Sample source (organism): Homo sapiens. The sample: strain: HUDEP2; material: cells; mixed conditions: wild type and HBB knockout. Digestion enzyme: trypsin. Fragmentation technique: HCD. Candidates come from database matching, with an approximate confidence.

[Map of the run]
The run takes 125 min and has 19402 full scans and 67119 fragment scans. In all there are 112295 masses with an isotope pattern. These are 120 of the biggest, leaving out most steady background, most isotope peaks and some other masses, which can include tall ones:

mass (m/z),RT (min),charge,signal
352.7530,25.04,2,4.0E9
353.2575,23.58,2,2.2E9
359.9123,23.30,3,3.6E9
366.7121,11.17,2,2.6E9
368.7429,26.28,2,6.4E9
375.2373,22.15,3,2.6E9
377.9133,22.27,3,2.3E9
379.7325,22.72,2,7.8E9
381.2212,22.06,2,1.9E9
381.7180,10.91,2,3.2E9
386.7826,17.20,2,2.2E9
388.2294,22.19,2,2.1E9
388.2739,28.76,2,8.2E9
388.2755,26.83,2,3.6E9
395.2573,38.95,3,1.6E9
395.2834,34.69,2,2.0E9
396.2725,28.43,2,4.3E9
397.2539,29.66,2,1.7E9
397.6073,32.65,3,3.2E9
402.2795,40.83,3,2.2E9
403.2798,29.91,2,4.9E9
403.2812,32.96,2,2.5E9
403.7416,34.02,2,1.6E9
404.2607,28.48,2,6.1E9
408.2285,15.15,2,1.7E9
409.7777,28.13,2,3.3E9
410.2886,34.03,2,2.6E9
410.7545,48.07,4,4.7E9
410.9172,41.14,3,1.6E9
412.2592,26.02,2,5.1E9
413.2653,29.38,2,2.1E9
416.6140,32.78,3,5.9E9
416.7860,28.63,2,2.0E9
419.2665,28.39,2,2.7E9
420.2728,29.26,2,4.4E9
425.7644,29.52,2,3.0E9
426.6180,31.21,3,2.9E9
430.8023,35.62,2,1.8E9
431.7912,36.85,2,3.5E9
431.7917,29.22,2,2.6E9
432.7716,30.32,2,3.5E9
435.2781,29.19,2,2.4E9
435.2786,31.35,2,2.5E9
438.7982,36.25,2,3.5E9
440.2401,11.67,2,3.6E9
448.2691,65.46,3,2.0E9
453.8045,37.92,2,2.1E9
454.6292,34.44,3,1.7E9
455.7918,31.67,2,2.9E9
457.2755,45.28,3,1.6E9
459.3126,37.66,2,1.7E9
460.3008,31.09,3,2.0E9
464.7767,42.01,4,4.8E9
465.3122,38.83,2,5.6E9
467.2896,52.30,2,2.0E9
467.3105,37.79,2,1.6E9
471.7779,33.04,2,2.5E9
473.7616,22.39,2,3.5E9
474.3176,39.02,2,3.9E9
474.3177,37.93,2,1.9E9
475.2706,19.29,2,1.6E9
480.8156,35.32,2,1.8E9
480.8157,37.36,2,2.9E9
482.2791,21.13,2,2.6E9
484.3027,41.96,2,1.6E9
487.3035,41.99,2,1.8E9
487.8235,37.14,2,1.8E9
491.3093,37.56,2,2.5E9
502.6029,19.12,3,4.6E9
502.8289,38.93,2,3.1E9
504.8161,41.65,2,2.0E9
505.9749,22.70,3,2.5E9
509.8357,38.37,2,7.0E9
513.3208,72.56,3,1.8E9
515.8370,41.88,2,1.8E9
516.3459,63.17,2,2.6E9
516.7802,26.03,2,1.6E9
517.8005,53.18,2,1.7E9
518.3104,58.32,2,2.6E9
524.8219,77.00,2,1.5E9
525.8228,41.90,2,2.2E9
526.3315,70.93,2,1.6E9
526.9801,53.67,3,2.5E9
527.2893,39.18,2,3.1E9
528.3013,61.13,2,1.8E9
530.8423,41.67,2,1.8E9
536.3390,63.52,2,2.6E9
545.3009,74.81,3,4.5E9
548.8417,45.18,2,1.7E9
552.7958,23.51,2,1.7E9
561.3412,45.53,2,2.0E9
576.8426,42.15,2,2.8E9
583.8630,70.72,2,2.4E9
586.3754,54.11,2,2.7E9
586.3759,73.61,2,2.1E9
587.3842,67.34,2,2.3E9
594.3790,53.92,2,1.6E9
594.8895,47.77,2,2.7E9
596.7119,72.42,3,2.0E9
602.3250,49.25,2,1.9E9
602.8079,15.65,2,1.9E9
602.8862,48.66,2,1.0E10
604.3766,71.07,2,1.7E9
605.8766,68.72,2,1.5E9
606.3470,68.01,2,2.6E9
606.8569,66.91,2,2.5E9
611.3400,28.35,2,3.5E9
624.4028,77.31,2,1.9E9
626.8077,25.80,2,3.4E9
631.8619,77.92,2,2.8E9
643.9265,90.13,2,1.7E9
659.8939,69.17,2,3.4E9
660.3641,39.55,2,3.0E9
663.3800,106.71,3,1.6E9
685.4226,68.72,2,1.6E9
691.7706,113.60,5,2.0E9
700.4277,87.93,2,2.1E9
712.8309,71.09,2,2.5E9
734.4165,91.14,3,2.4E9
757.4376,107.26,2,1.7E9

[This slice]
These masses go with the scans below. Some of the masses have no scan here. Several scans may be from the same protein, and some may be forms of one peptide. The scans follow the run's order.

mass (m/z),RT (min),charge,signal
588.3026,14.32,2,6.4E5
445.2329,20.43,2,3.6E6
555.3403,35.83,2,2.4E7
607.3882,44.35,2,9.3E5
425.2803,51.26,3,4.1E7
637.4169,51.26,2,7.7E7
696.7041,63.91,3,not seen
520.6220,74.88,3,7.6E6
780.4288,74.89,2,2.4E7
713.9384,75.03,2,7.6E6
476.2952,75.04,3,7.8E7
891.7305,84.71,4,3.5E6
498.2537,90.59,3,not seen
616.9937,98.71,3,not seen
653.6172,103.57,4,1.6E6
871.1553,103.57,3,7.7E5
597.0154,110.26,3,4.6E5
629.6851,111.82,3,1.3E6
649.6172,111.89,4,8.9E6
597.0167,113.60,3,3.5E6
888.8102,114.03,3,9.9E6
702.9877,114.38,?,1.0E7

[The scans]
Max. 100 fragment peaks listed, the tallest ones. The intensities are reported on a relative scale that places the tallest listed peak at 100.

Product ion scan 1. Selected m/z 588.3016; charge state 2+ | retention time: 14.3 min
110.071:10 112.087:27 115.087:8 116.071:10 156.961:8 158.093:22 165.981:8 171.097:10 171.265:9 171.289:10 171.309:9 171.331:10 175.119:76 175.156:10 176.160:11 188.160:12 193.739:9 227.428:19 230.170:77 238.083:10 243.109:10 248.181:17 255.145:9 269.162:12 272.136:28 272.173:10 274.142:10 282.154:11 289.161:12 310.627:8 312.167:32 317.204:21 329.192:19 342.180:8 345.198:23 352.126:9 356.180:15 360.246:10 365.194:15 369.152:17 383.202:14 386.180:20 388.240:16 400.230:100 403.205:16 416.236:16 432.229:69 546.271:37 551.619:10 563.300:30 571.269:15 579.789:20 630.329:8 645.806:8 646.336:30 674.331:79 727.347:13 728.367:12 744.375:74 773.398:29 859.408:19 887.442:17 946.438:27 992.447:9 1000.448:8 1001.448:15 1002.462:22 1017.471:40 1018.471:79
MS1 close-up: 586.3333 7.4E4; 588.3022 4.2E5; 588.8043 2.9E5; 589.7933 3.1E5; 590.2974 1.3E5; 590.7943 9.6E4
Rank 1: [TMT6plex]-SDNQVNNR, probability 0.99
What each peak is: immonium R-17 = 112.087, y1-17 = 158.093, y1 = 175.119, whole tag = 230.170, y2-17 = 272.136, y2 = 289.161, b1 = 317.204, internal NQV = 342.180, y3-17 = 386.180, y3 = 403.205, b2 = 432.229, b3 = 546.271, precursor-17^2+ = 579.789, y5 = 630.329, a4 = 646.336, b4 = 674.331, y6-17 = 727.347, y6 = 744.375, b5 = 773.398, y7 = 859.408, b6 = 887.442

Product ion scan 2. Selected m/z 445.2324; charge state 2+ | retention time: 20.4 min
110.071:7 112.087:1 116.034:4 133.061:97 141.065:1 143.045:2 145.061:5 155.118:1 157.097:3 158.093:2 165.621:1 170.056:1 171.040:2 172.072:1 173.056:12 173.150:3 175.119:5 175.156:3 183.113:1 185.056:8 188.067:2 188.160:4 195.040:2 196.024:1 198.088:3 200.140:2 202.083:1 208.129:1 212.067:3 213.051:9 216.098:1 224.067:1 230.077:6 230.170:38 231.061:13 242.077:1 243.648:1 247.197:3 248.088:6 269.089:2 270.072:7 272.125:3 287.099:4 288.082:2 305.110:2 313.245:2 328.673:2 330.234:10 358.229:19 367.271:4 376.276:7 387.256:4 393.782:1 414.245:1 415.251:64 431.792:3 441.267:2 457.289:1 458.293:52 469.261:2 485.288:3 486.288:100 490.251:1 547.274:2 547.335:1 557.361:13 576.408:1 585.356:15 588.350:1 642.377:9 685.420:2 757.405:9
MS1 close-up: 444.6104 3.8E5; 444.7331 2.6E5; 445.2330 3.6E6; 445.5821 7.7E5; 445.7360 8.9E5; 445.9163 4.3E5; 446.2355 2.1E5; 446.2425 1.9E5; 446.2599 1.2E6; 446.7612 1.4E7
Rank 1: [TMT6plex]-QGAVGDN, probability 0.99
What each peak is: y1-17 = 116.034, y1 = 133.061, internal GD-28 = 145.061, internal VG = 157.097, internal GD = 173.056, y2-18 = 230.077, whole tag = 230.170, y2-17 = 231.061, y2 = 248.088, internal VGD = 272.125, y3-18 = 287.099, y3-17 = 288.082, y3 = 305.110, a1 = 330.234, b1 = 358.229, a2 = 387.256, b2 = 415.251, a3 = 458.293, b3-17 = 469.261, b3 = 486.288, a4 = 557.361, b4 = 585.356, b5 = 642.377, b6 = 757.405

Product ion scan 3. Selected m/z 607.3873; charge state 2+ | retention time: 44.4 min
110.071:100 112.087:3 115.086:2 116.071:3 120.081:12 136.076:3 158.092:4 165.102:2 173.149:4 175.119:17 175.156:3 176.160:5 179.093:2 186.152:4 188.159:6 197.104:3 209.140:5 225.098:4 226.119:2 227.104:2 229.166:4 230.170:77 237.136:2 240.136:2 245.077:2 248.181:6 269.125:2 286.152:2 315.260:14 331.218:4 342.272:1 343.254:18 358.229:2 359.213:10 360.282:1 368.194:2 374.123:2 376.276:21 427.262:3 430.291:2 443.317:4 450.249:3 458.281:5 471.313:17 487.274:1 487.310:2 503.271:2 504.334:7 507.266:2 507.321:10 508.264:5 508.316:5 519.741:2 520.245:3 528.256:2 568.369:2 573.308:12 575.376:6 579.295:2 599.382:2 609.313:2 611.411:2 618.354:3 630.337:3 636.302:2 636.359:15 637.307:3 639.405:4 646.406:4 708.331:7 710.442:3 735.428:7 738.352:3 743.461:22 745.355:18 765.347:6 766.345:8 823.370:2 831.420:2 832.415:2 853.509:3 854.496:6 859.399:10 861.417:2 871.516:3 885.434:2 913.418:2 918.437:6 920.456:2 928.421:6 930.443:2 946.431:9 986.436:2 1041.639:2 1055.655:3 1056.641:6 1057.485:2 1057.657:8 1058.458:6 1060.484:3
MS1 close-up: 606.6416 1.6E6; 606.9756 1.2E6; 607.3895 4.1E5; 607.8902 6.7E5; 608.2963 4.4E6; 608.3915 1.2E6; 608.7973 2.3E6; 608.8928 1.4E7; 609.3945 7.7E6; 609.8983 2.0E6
Rank 1: [TMT6plex]-IQPAAQK[TMT6plex], probability 0.99
What each peak is: whole tag = 230.170, internal PAA = 240.136, a1 = 315.260, b1 = 343.254, internal QPAA = 368.194, y1 = 376.276, a2 = 443.317, b2 = 471.313, y2-17 = 487.310, y2 = 504.334, b3 = 568.369, y3 = 575.376, a4 = 611.411, b4 = 639.405, y4 = 646.406, b5 = 710.442, y5 = 743.461, y6-17 = 854.496, y6 = 871.516

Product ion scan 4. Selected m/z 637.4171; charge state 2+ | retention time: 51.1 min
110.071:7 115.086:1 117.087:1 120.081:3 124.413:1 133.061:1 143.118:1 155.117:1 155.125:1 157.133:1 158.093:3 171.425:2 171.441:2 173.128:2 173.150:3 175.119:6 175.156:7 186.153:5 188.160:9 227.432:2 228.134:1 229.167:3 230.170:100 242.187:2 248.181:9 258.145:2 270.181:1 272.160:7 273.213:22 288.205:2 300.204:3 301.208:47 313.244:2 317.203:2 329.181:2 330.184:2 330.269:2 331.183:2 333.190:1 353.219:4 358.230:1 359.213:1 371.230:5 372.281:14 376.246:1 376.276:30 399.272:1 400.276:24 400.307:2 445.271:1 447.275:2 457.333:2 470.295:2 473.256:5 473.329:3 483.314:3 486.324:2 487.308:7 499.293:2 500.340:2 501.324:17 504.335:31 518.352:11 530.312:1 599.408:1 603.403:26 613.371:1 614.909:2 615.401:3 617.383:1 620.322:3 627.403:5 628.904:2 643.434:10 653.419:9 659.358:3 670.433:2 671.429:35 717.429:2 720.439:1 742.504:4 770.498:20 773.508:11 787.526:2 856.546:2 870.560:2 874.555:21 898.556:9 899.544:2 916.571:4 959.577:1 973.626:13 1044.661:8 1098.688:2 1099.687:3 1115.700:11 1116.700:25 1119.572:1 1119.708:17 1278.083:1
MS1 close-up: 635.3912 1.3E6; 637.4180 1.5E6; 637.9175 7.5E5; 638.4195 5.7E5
Rank 1: [TMT6plex]-AVSAIVQK[TMT6plex], probability 0.98
What each peak is: internal VQ = 228.134, whole tag = 230.170, internal VSA = 258.145, internal SAI = 272.160, a1 = 273.213, b1 = 301.208, internal VSAI = 371.230, a2 = 372.281, y1 = 376.276, b2 = 400.276, y2-18 = 486.324, b3 = 487.308, y2 = 504.335, y3 = 603.403, precursor-17^2+ = 628.904, a5 = 643.434, b5-18 = 653.419, b5 = 671.429, a6 = 742.504, b6 = 770.498, y5 = 787.526, y6-18 = 856.546, a7 = 870.560, y6 = 874.555, b7 = 898.556, y7 = 973.626

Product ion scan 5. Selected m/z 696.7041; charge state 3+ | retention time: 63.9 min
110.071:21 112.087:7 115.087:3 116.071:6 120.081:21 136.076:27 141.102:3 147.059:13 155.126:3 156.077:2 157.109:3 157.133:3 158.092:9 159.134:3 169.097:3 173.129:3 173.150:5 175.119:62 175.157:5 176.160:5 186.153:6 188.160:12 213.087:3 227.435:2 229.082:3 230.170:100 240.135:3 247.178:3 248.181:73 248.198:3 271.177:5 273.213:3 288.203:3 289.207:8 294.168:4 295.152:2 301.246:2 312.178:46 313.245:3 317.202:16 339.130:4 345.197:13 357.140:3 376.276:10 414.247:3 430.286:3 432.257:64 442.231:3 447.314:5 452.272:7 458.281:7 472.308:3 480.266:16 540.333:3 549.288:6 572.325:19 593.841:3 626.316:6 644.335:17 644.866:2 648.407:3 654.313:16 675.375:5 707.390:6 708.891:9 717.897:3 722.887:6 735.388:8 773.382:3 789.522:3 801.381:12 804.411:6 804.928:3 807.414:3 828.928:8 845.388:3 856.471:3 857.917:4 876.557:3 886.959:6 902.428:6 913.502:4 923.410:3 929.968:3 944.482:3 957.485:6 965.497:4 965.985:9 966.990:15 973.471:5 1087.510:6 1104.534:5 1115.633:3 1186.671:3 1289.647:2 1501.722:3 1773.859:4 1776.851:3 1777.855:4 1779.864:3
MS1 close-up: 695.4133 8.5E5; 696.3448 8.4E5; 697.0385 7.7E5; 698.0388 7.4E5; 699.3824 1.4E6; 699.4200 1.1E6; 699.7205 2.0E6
Rank 1: [+229.1629]-SYC[+71.0371]FTANK[+229.1629]PDGSIR, probability 0.90
What each peak is: immonium R-17 = 112.087, immonium F = 120.081, immonium Y = 136.076, y1-18 = 157.109, y1-17 = 158.092, y1 = 175.119, whole tag = 230.170, y2-17 = 271.177, y2 = 288.203, a1 = 289.207, b1 = 317.202, internal PDGS = 357.140, y4-18 = 414.247, y4 = 432.257, a2 = 452.272, b2 = 480.266, y9^2+ = 593.841, a3 = 626.316, y6 = 644.335, b3 = 654.313, y11-18^2+ = 708.891, y11^2+ = 717.897, b8^2+ = 722.887, a4 = 773.382, b4 = 801.381, y12^2+ = 804.928, b10^2+ = 828.928, b5 = 902.428, b6 = 973.471, b7 = 1087.510, y8 = 1115.633, y9 = 1186.671

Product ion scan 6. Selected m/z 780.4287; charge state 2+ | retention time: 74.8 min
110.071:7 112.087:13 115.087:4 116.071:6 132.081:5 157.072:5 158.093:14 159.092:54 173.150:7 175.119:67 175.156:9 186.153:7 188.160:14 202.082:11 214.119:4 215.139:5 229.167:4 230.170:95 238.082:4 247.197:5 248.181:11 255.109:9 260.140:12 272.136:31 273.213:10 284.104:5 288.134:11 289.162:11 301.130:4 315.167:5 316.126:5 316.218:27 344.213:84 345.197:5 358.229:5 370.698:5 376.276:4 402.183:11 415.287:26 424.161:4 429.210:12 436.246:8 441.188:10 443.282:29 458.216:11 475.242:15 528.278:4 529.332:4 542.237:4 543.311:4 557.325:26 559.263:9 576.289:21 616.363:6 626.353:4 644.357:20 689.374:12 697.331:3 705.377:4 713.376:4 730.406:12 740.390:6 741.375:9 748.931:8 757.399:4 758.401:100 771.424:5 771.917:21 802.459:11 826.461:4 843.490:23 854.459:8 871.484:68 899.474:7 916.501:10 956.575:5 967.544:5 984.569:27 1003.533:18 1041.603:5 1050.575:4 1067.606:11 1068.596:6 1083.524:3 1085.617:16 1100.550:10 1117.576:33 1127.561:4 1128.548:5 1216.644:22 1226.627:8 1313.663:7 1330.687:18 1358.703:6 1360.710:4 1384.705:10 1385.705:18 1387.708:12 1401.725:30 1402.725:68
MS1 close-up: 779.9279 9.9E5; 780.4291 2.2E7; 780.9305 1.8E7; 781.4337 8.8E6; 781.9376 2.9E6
Rank 1: [TMT6plex]-NVNSNLITWNR, probability 0.99
What each peak is: immonium R-17 = 112.087, y1-17 = 158.093, immonium W = 159.092, y1 = 175.119, internal NS = 202.082, internal VN = 214.119, internal IT = 215.139, whole tag = 230.170, internal TW-28 = 260.140, y2-17 = 272.136, internal TW = 288.134, y2 = 289.162, internal WN = 301.130, internal SNL = 315.167, internal NSN = 316.126, a1 = 316.218, b1 = 344.213, a2 = 415.287, internal NSNL = 429.210, b2 = 443.282, y3-17 = 458.216, y3 = 475.242, a3 = 529.332, b3 = 557.325, y4-17 = 559.263, y4 = 576.289, a4 = 616.363, b4 = 644.357, y5 = 689.374, a5 = 730.406, b5-18 = 740.390, b5-17 = 741.375, b5 = 758.401, precursor-18^2+ = 771.424, precursor-17^2+ = 771.917, y6 = 802.459, a6 = 843.490, b6-17 = 854.459, b6 = 871.484, y7-17 = 899.474, y7 = 916.501, a7 = 956.575, b7-17 = 967.544, b7 = 984.569, y8 = 1003.533, b8-18 = 1067.606, b8-17 = 1068.596, b8 = 1085.617, y9-17 = 1100.550, y9 = 1117.576, y10 = 1216.644

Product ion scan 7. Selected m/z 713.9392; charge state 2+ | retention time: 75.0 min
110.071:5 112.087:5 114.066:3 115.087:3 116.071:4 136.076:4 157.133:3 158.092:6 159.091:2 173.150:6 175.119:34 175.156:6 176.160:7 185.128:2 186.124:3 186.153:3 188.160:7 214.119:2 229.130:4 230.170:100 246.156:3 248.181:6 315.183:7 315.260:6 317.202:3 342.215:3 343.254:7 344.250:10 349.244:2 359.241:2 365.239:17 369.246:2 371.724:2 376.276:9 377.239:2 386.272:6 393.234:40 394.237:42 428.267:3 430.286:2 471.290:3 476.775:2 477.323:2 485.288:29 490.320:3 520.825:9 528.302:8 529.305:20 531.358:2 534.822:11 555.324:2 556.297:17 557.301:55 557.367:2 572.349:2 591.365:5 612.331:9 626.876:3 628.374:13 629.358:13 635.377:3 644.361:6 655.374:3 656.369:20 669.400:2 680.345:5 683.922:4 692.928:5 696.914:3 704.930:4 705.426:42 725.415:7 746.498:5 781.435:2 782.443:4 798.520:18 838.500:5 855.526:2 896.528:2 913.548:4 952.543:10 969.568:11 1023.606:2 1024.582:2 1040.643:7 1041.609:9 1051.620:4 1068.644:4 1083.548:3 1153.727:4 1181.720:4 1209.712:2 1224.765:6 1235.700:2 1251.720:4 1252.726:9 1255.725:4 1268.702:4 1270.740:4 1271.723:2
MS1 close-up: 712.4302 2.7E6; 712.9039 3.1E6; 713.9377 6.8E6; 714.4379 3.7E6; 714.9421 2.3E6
Rank 1: [TMT6plex]-RQDLLNVLAR, probability 0.99
What each peak is: immonium R-17 = 112.087, y1-17 = 158.092, y1 = 175.119, y2-17 = 229.130, whole tag = 230.170, y2 = 246.156, y3-17 = 342.215, y3 = 359.241, b1 = 386.272, b5^2+ = 428.267, b6-17^2+ = 476.775, b6^2+ = 485.288, b7^2+ = 534.822, y5-17 = 555.324, y5 = 572.349, b8^2+ = 591.365, b3-17 = 612.331, b3 = 629.358, precursor-18^2+ = 704.930, precursor-17^2+ = 705.426, b4-17 = 725.415, y7 = 798.520, b5-17 = 838.500, b5 = 855.526, y8-17 = 896.528, y8 = 913.548, b6-17 = 952.543, b6 = 969.568, y9-17 = 1024.582, a7 = 1040.643, y9 = 1041.609, b7-17 = 1051.620, b7 = 1068.644, a8 = 1153.727, b8 = 1181.720

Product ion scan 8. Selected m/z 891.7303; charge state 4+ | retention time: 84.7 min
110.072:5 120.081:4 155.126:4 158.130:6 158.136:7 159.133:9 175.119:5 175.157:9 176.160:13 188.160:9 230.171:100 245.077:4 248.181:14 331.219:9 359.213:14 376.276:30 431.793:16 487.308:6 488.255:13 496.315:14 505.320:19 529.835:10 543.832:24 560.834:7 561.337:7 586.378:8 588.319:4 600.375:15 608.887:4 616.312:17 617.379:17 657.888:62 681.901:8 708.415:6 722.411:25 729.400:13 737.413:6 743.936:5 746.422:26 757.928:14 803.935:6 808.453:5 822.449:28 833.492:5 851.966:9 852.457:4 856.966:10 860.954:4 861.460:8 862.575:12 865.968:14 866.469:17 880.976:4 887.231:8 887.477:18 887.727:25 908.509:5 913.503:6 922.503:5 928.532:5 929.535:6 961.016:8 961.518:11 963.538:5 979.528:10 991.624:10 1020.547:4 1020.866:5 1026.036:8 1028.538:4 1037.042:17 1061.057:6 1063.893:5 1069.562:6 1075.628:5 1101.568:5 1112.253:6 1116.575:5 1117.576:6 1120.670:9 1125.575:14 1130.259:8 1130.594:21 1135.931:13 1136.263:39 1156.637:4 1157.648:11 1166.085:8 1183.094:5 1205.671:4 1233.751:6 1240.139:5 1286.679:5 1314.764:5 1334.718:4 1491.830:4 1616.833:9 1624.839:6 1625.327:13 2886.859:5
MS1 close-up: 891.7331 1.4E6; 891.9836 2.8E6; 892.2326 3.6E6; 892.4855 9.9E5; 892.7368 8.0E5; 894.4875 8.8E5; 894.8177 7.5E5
Rank 1: [TMT6plex]-EEQLK[TMT6plex]IDEAESLNDEELEEK[TMT6plex]EK[TMT6plex], probability 0.99
What each peak is: whole tag = 230.171, internal DE = 245.077, a1 = 331.219, b1 = 359.213, y1 = 376.276, y3^2+ = 431.793, y2-18 = 487.308, b2 = 488.255, y4^2+ = 496.315, y2 = 505.320, b5^2+ = 543.832, y5^2+ = 560.834, y5^2+ isotope = 561.337, internal K[TMT6plex]ID = 586.378, a3 = 588.319, b6^2+ = 600.375, b3 = 616.312, y6^2+ = 617.379, b7^2+ = 657.888, y7^2+ = 681.901, b8^2+ = 722.411, b4 = 729.400, y8-18^2+ = 737.413, y8^2+ = 746.422, b9^2+ = 757.928, y9^2+ = 803.935, b10^2+ = 822.449, b11-18^2+ = 856.966, y10^2+ = 860.954, y3 = 862.575, b11^2+ = 865.968, b11^2+ isotope = 866.469, precursor-18^4+ = 887.231, precursor-17^4+ = 887.477, precursor-17^4+ isotope = 887.727, b12-18^2+ = 913.503, b12^2+ = 922.503, y12^2+ = 961.016, y12^2+ isotope = 961.518, b13^2+ = 979.528, y4 = 991.624, b20^3+ = 1020.547, b14-17^2+ = 1028.538, b14^2+ = 1037.042, y14^2+ = 1061.057, b15^2+ = 1101.568, y15-18^2+ = 1116.575, y5 = 1120.670, y15^2+ = 1125.575, b16^2+ = 1166.085, y16^2+ = 1183.094, y6 = 1233.751, b7 = 1314.764, y8 = 1491.830

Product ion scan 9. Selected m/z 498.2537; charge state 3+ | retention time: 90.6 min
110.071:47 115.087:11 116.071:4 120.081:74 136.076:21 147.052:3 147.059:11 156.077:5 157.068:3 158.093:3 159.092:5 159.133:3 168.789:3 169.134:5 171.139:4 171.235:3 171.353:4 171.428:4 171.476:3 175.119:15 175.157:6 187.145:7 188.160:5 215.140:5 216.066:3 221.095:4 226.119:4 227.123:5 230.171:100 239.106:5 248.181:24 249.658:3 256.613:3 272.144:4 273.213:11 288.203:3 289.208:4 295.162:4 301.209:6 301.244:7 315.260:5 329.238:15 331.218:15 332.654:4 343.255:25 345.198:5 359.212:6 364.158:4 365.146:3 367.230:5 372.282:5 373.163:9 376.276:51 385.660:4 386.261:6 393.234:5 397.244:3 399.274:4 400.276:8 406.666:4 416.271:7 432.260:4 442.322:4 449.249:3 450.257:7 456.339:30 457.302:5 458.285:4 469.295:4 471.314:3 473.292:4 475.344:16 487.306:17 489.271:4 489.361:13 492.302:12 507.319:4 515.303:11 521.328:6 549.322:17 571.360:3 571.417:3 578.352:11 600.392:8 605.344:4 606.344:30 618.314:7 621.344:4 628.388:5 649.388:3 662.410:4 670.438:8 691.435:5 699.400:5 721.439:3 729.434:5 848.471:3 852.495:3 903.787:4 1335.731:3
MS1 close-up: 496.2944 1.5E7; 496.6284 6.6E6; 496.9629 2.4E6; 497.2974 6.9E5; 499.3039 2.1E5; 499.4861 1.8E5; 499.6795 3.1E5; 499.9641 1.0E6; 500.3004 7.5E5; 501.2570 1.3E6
Rank 1: no confident match

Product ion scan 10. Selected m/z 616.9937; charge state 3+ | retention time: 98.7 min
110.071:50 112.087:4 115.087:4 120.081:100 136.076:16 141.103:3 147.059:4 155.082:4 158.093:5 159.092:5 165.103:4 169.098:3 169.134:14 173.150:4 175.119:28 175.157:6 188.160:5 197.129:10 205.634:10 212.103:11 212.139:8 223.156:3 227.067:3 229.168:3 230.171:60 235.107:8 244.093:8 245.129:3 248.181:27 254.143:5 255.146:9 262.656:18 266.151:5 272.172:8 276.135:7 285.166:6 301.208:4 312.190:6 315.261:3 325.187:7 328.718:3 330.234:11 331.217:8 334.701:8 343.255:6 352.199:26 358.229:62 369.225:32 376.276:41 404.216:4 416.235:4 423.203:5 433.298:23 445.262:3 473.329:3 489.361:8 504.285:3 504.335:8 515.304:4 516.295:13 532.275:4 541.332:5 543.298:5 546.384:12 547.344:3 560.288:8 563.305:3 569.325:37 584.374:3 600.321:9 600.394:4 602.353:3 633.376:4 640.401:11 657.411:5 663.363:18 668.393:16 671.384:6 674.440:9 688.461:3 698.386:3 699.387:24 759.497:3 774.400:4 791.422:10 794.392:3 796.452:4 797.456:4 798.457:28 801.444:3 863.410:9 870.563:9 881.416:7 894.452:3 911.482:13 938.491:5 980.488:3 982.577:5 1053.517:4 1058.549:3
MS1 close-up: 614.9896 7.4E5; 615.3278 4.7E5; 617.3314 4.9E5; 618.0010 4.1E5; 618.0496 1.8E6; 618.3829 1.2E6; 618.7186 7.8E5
Rank 1: [TMT6plex]-QPNVQDFQFFPPR, probability 0.99
What each peak is: immonium R-17 = 112.087, immonium F = 120.081, y1-17 = 158.093, y1 = 175.119, whole tag = 230.171, y2-17 = 255.146, y2 = 272.172, a1 = 330.234, y3-17 = 352.199, b1 = 358.229, y3 = 369.225, internal FQF = 423.203, y4 = 516.295, a3 = 541.332, b3 = 569.325, a4 = 640.401, y5 = 663.363, b4 = 668.393, y6-17 = 774.400, y6 = 791.422, b5 = 796.452, b6-17 = 894.452, b6 = 911.482, y7 = 938.491, y8 = 1053.517, b7 = 1058.549

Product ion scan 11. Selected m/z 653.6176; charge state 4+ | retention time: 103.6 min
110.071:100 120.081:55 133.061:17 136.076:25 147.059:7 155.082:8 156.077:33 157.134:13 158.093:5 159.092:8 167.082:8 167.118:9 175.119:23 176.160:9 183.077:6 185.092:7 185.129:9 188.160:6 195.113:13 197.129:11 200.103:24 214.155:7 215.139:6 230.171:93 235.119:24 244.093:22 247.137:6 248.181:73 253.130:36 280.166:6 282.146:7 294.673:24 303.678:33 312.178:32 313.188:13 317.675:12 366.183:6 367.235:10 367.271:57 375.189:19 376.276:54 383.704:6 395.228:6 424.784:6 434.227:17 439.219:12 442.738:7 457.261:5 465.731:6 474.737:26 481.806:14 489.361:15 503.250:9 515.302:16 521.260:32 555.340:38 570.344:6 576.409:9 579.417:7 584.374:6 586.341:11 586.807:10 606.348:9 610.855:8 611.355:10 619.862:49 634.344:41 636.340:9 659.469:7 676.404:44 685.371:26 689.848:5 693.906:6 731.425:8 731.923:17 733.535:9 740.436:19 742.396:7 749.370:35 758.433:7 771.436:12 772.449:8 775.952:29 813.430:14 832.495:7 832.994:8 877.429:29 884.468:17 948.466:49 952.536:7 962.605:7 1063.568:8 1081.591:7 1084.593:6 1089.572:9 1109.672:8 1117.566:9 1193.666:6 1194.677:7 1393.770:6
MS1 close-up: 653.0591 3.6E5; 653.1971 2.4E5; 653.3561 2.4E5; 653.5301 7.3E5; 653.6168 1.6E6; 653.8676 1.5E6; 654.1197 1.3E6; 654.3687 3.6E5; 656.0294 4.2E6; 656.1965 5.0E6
Rank 1: [TMT6plex]-GM[Oxidation]SIDQALAQLEFNDK[TMT6plex]K[TMT6plex], probability 0.99
What each peak is: immonium F = 120.081, whole tag = 230.171, internal QAL = 313.188, y2^2+ = 367.271, y1 = 376.276, y3^2+ = 424.784, b2 = 434.227, b3-64 = 457.261, y4^2+ = 481.806, b3-18 = 503.250, b3 = 521.260, y5^2+ = 555.340, b4-64 = 570.344, a4 = 606.348, y6-18^2+ = 610.855, y6-18^2+ isotope = 611.355, y6^2+ = 619.862, b4 = 634.344, y7^2+ = 676.404, b5-64 = 685.371, y8-18^2+ = 731.425, y8-17^2+ = 731.923, y2 = 733.535, y8^2+ = 740.436, b5 = 749.370, y9^2+ = 775.952, b6-64 = 813.430, y10^2+ = 832.495, y10^2+ isotope = 832.994, b6 = 877.429, b7-64 = 884.468, b7 = 948.466, y4 = 962.605, y5 = 1109.672

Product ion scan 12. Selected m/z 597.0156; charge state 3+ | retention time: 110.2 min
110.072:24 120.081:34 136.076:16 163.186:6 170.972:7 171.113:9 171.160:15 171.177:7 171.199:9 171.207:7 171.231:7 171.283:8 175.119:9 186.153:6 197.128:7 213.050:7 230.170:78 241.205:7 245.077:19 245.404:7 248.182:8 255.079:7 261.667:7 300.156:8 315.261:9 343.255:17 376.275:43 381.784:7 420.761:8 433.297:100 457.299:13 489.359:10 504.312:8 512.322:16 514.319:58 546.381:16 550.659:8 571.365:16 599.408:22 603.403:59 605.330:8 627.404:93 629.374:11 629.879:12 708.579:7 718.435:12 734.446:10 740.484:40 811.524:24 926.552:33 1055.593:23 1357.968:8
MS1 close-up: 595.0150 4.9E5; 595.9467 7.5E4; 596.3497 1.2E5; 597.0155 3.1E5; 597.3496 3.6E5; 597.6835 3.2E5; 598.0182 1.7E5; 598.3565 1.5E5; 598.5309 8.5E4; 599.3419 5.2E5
Rank 1: [TMT6plex]-INGILADEMGLGK[TMT6plex], probability 0.55 or [TMT6plex]-LNGILADEMGLGK[TMT6plex], probability 0.40
Leucine and isoleucine cannot be told apart here.
What each peak is, assuming the first: internal GI = 171.113, whole tag = 230.170, internal DE = 245.077, internal LAD = 300.156, a1 = 315.261, b1 = 343.255, y1 = 376.275, y2 = 433.297, b2 = 457.299, b3 = 514.319, y3 = 546.381, a4 = 599.408, y4 = 603.403, b4 = 627.404, y5 = 734.446, b5 = 740.484, b6 = 811.524, b7 = 926.552, b8 = 1055.593

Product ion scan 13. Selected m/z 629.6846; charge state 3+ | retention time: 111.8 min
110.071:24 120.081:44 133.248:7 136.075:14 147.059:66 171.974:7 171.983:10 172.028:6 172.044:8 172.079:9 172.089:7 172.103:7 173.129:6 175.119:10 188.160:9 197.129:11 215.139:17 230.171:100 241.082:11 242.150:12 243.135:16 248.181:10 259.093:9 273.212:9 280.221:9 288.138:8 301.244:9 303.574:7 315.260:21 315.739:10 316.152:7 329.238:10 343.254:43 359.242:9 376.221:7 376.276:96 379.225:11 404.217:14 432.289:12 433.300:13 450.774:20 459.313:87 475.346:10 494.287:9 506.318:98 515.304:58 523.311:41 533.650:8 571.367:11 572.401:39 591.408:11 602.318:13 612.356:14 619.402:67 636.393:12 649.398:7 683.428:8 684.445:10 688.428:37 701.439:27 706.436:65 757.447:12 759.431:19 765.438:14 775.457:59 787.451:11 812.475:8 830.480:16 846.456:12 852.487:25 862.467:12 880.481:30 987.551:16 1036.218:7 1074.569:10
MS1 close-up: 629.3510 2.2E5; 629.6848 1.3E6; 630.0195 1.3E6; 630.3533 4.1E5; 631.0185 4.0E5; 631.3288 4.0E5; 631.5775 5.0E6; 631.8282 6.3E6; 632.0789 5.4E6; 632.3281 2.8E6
Rank 1: [+229.1629]-IYLSC[+71.0371]LEELM[+15.9949]K[+229.1629], probability 0.90
What each peak is: immonium Y = 136.075, whole tag = 230.171, a1 = 315.260, b1 = 343.254, y1 = 376.276, y2-64 = 459.313, b2 = 506.318, y2 = 523.311, y3-64 = 572.401, a3 = 591.408, b3 = 619.402, y3 = 636.393, b4-18 = 688.428, y4-64 = 701.439, b4 = 706.436, y4 = 765.438, y5-64 = 830.480, a5 = 852.487, b5-18 = 862.467, b5 = 880.481

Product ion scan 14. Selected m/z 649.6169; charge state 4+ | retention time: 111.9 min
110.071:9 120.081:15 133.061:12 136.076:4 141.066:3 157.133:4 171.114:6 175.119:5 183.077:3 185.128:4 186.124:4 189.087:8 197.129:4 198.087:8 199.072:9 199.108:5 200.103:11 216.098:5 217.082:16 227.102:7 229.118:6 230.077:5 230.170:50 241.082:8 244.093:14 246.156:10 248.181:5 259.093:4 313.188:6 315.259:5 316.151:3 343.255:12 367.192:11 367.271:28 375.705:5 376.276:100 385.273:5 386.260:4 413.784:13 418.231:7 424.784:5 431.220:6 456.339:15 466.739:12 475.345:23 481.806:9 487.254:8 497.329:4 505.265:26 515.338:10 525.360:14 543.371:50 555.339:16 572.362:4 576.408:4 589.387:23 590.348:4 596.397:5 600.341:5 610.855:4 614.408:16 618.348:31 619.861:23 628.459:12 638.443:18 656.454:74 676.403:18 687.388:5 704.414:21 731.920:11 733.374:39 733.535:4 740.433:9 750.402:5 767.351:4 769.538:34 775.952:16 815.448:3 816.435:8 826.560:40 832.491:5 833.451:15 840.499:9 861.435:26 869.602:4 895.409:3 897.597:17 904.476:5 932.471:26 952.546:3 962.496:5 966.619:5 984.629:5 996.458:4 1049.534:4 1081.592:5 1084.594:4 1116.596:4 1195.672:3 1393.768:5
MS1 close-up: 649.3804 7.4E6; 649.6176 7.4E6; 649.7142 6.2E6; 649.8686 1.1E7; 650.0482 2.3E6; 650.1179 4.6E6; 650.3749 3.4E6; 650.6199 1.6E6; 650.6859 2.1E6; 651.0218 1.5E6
Against scan 11, the neutral mass is about 16.00 Da lighter. The peaks in common include scan 11's y3^2+, y4^2+, y5^2+, y6^2+, y7^2+, y8^2+, y9^2+ and y10^2+. Shifted by that mass: that scan's b2 to 418.231, b3 to 505.265, b4 to 618.348, b5 to 733.374, b6 to 861.435.
Rank 1: [TMT6plex]-GMSIDQALAQLEFNDK[TMT6plex]K[TMT6plex], probability 0.99
What each peak is: immonium F = 120.081, whole tag = 230.170, internal QAL = 313.188, internal SID = 316.151, y2^2+ = 367.271, y1 = 376.276, b2 = 418.231, y3^2+ = 424.784, y4^2+ = 481.806, b3-18 = 487.254, b3 = 505.265, y5^2+ = 555.339, b4-18 = 600.341, y6-18^2+ = 610.855, b4 = 618.348, y6^2+ = 619.861, y7^2+ = 676.403, y8-17^2+ = 731.920, b5 = 733.374, y2 = 733.535, y8^2+ = 740.433, y9^2+ = 775.952, y10^2+ = 832.491, b6 = 861.435, a7 = 904.476, b7 = 932.471, b9 = 1116.596
Looks chimeric with: [TMT6plex]-LLSILGASEEDNVK[TMT6plex] (3+, m/z 649.38): b2 = 456.339, y2 = 475.345, b3 = 543.371, y3 = 589.387, b4 = 656.454, y4 = 704.414, b5 = 769.538, b6 = 826.560, b7 = 897.597, y6 = 962.496, b8 = 984.629, y7 = 1049.534

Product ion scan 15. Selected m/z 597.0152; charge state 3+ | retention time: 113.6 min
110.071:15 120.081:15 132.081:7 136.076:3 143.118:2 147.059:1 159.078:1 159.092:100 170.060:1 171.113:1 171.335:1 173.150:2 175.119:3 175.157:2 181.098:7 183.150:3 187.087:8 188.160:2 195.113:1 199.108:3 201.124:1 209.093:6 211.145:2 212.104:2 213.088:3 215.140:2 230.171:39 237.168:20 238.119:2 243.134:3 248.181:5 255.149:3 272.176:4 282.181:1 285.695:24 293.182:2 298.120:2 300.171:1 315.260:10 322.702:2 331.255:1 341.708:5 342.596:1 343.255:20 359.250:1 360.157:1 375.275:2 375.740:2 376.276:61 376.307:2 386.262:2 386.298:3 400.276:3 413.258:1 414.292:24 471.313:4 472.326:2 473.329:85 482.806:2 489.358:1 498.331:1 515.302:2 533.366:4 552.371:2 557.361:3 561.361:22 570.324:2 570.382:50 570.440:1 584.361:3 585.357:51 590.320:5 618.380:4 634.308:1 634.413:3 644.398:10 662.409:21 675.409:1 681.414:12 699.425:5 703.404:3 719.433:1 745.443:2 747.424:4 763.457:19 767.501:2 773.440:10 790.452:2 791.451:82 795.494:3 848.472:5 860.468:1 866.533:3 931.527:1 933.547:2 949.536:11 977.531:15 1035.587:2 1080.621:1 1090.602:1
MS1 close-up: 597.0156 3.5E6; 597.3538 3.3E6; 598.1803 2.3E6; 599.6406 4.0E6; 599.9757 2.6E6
Rank 1: [TMT6plex]-IAFTEWIEPPK[TMT6plex], probability 0.99
What each peak is: immonium F = 120.081, immonium W = 159.092, internal PP = 195.113, internal IE-28 = 215.140, whole tag = 230.171, y2^2+ = 237.168, internal IE = 243.134, internal WI-28 = 272.176, y3^2+ = 285.695, internal WI = 300.171, a1 = 315.260, b1 = 343.255, y1-17 = 359.250, y1 = 376.276, a2 = 386.298, b2 = 414.292, y2 = 473.329, a3 = 533.366, y3-18 = 552.371, b3 = 561.361, y3 = 570.382, a4 = 634.413, b4-18 = 644.398, b4 = 662.409, y4-18 = 681.414, y4 = 699.425, a5 = 763.457, b5-18 = 773.440, b5 = 791.451, a6 = 949.536, b6 = 977.531

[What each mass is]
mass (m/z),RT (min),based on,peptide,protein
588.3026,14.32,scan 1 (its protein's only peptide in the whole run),[TMT6plex]-SDNQVNNR,ATP8B2 (or a close relative) (rests on one peptide)
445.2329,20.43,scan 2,[TMT6plex]-QGAVGDN,ZNF687
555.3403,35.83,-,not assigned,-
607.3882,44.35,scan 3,[TMT6plex]-IQPAAQK[TMT6plex],SMARCA5
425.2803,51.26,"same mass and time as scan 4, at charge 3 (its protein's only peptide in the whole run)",[TMT6plex]-AVSAIVQK[TMT6plex],NOVA2 (rests on one peptide)
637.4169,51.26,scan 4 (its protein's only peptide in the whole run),[TMT6plex]-AVSAIVQK[TMT6plex],NOVA2 (rests on one peptide)
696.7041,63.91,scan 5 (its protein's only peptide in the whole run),[+229.1629]-SYC[+71.0371]FTANK[+229.1629]PDGSIR,ALG8 (rests on one peptide)
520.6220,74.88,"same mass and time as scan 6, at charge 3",[TMT6plex]-NVNSNLITWNR,TRIP13
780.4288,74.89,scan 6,[TMT6plex]-NVNSNLITWNR,TRIP13
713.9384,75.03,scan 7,[TMT6plex]-RQDLLNVLAR,CCDC47
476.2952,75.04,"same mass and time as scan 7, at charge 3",[TMT6plex]-RQDLLNVLAR,CCDC47
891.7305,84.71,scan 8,[TMT6plex]-EEQLK[TMT6plex]IDEAESLNDEELEEK[TMT6plex]EK[TMT6plex],SMARCA5
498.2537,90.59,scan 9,not assigned,-
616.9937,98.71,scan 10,[TMT6plex]-QPNVQDFQFFPPR,SMARCA5 (or a close relative)
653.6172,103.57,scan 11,[TMT6plex]-GM[Oxidation]SIDQALAQLEFNDK[TMT6plex]K[TMT6plex],MRPL22
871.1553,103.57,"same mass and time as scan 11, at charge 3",[TMT6plex]-GM[Oxidation]SIDQALAQLEFNDK[TMT6plex]K[TMT6plex],MRPL22
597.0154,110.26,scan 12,[TMT6plex]-INGILADEMGLGK[TMT6plex] (I or L uncertain),SMARCA5 (or a close relative)
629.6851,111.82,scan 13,[+229.1629]-IYLSC[+71.0371]LEELM[+15.9949]K[+229.1629],TRIP13
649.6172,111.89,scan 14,[TMT6plex]-GMSIDQALAQLEFNDK[TMT6plex]K[TMT6plex],MRPL22
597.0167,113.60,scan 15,[TMT6plex]-IAFTEWIEPPK[TMT6plex],SMARCA5
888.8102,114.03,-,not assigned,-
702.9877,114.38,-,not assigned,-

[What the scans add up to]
- Scans 3, 8, 10, 12 and 15: 5 peptides of SWI/SNF-related matrix-associated actin-dependent regulator of chromatin subfamily A member 5 (SMARCA5, O60264). These scans cover residues 106-112, 199-211, 725-735, 768-780 and 815-836 of its 1052 residues. 2 of the peptides could also come from a close relative.
- Scans 6 and 13: 2 peptides of Pachytene checkpoint protein 2 homolog (TRIP13, Q15645). These scans cover residues 163-173 and 330-340 of its 432 residues.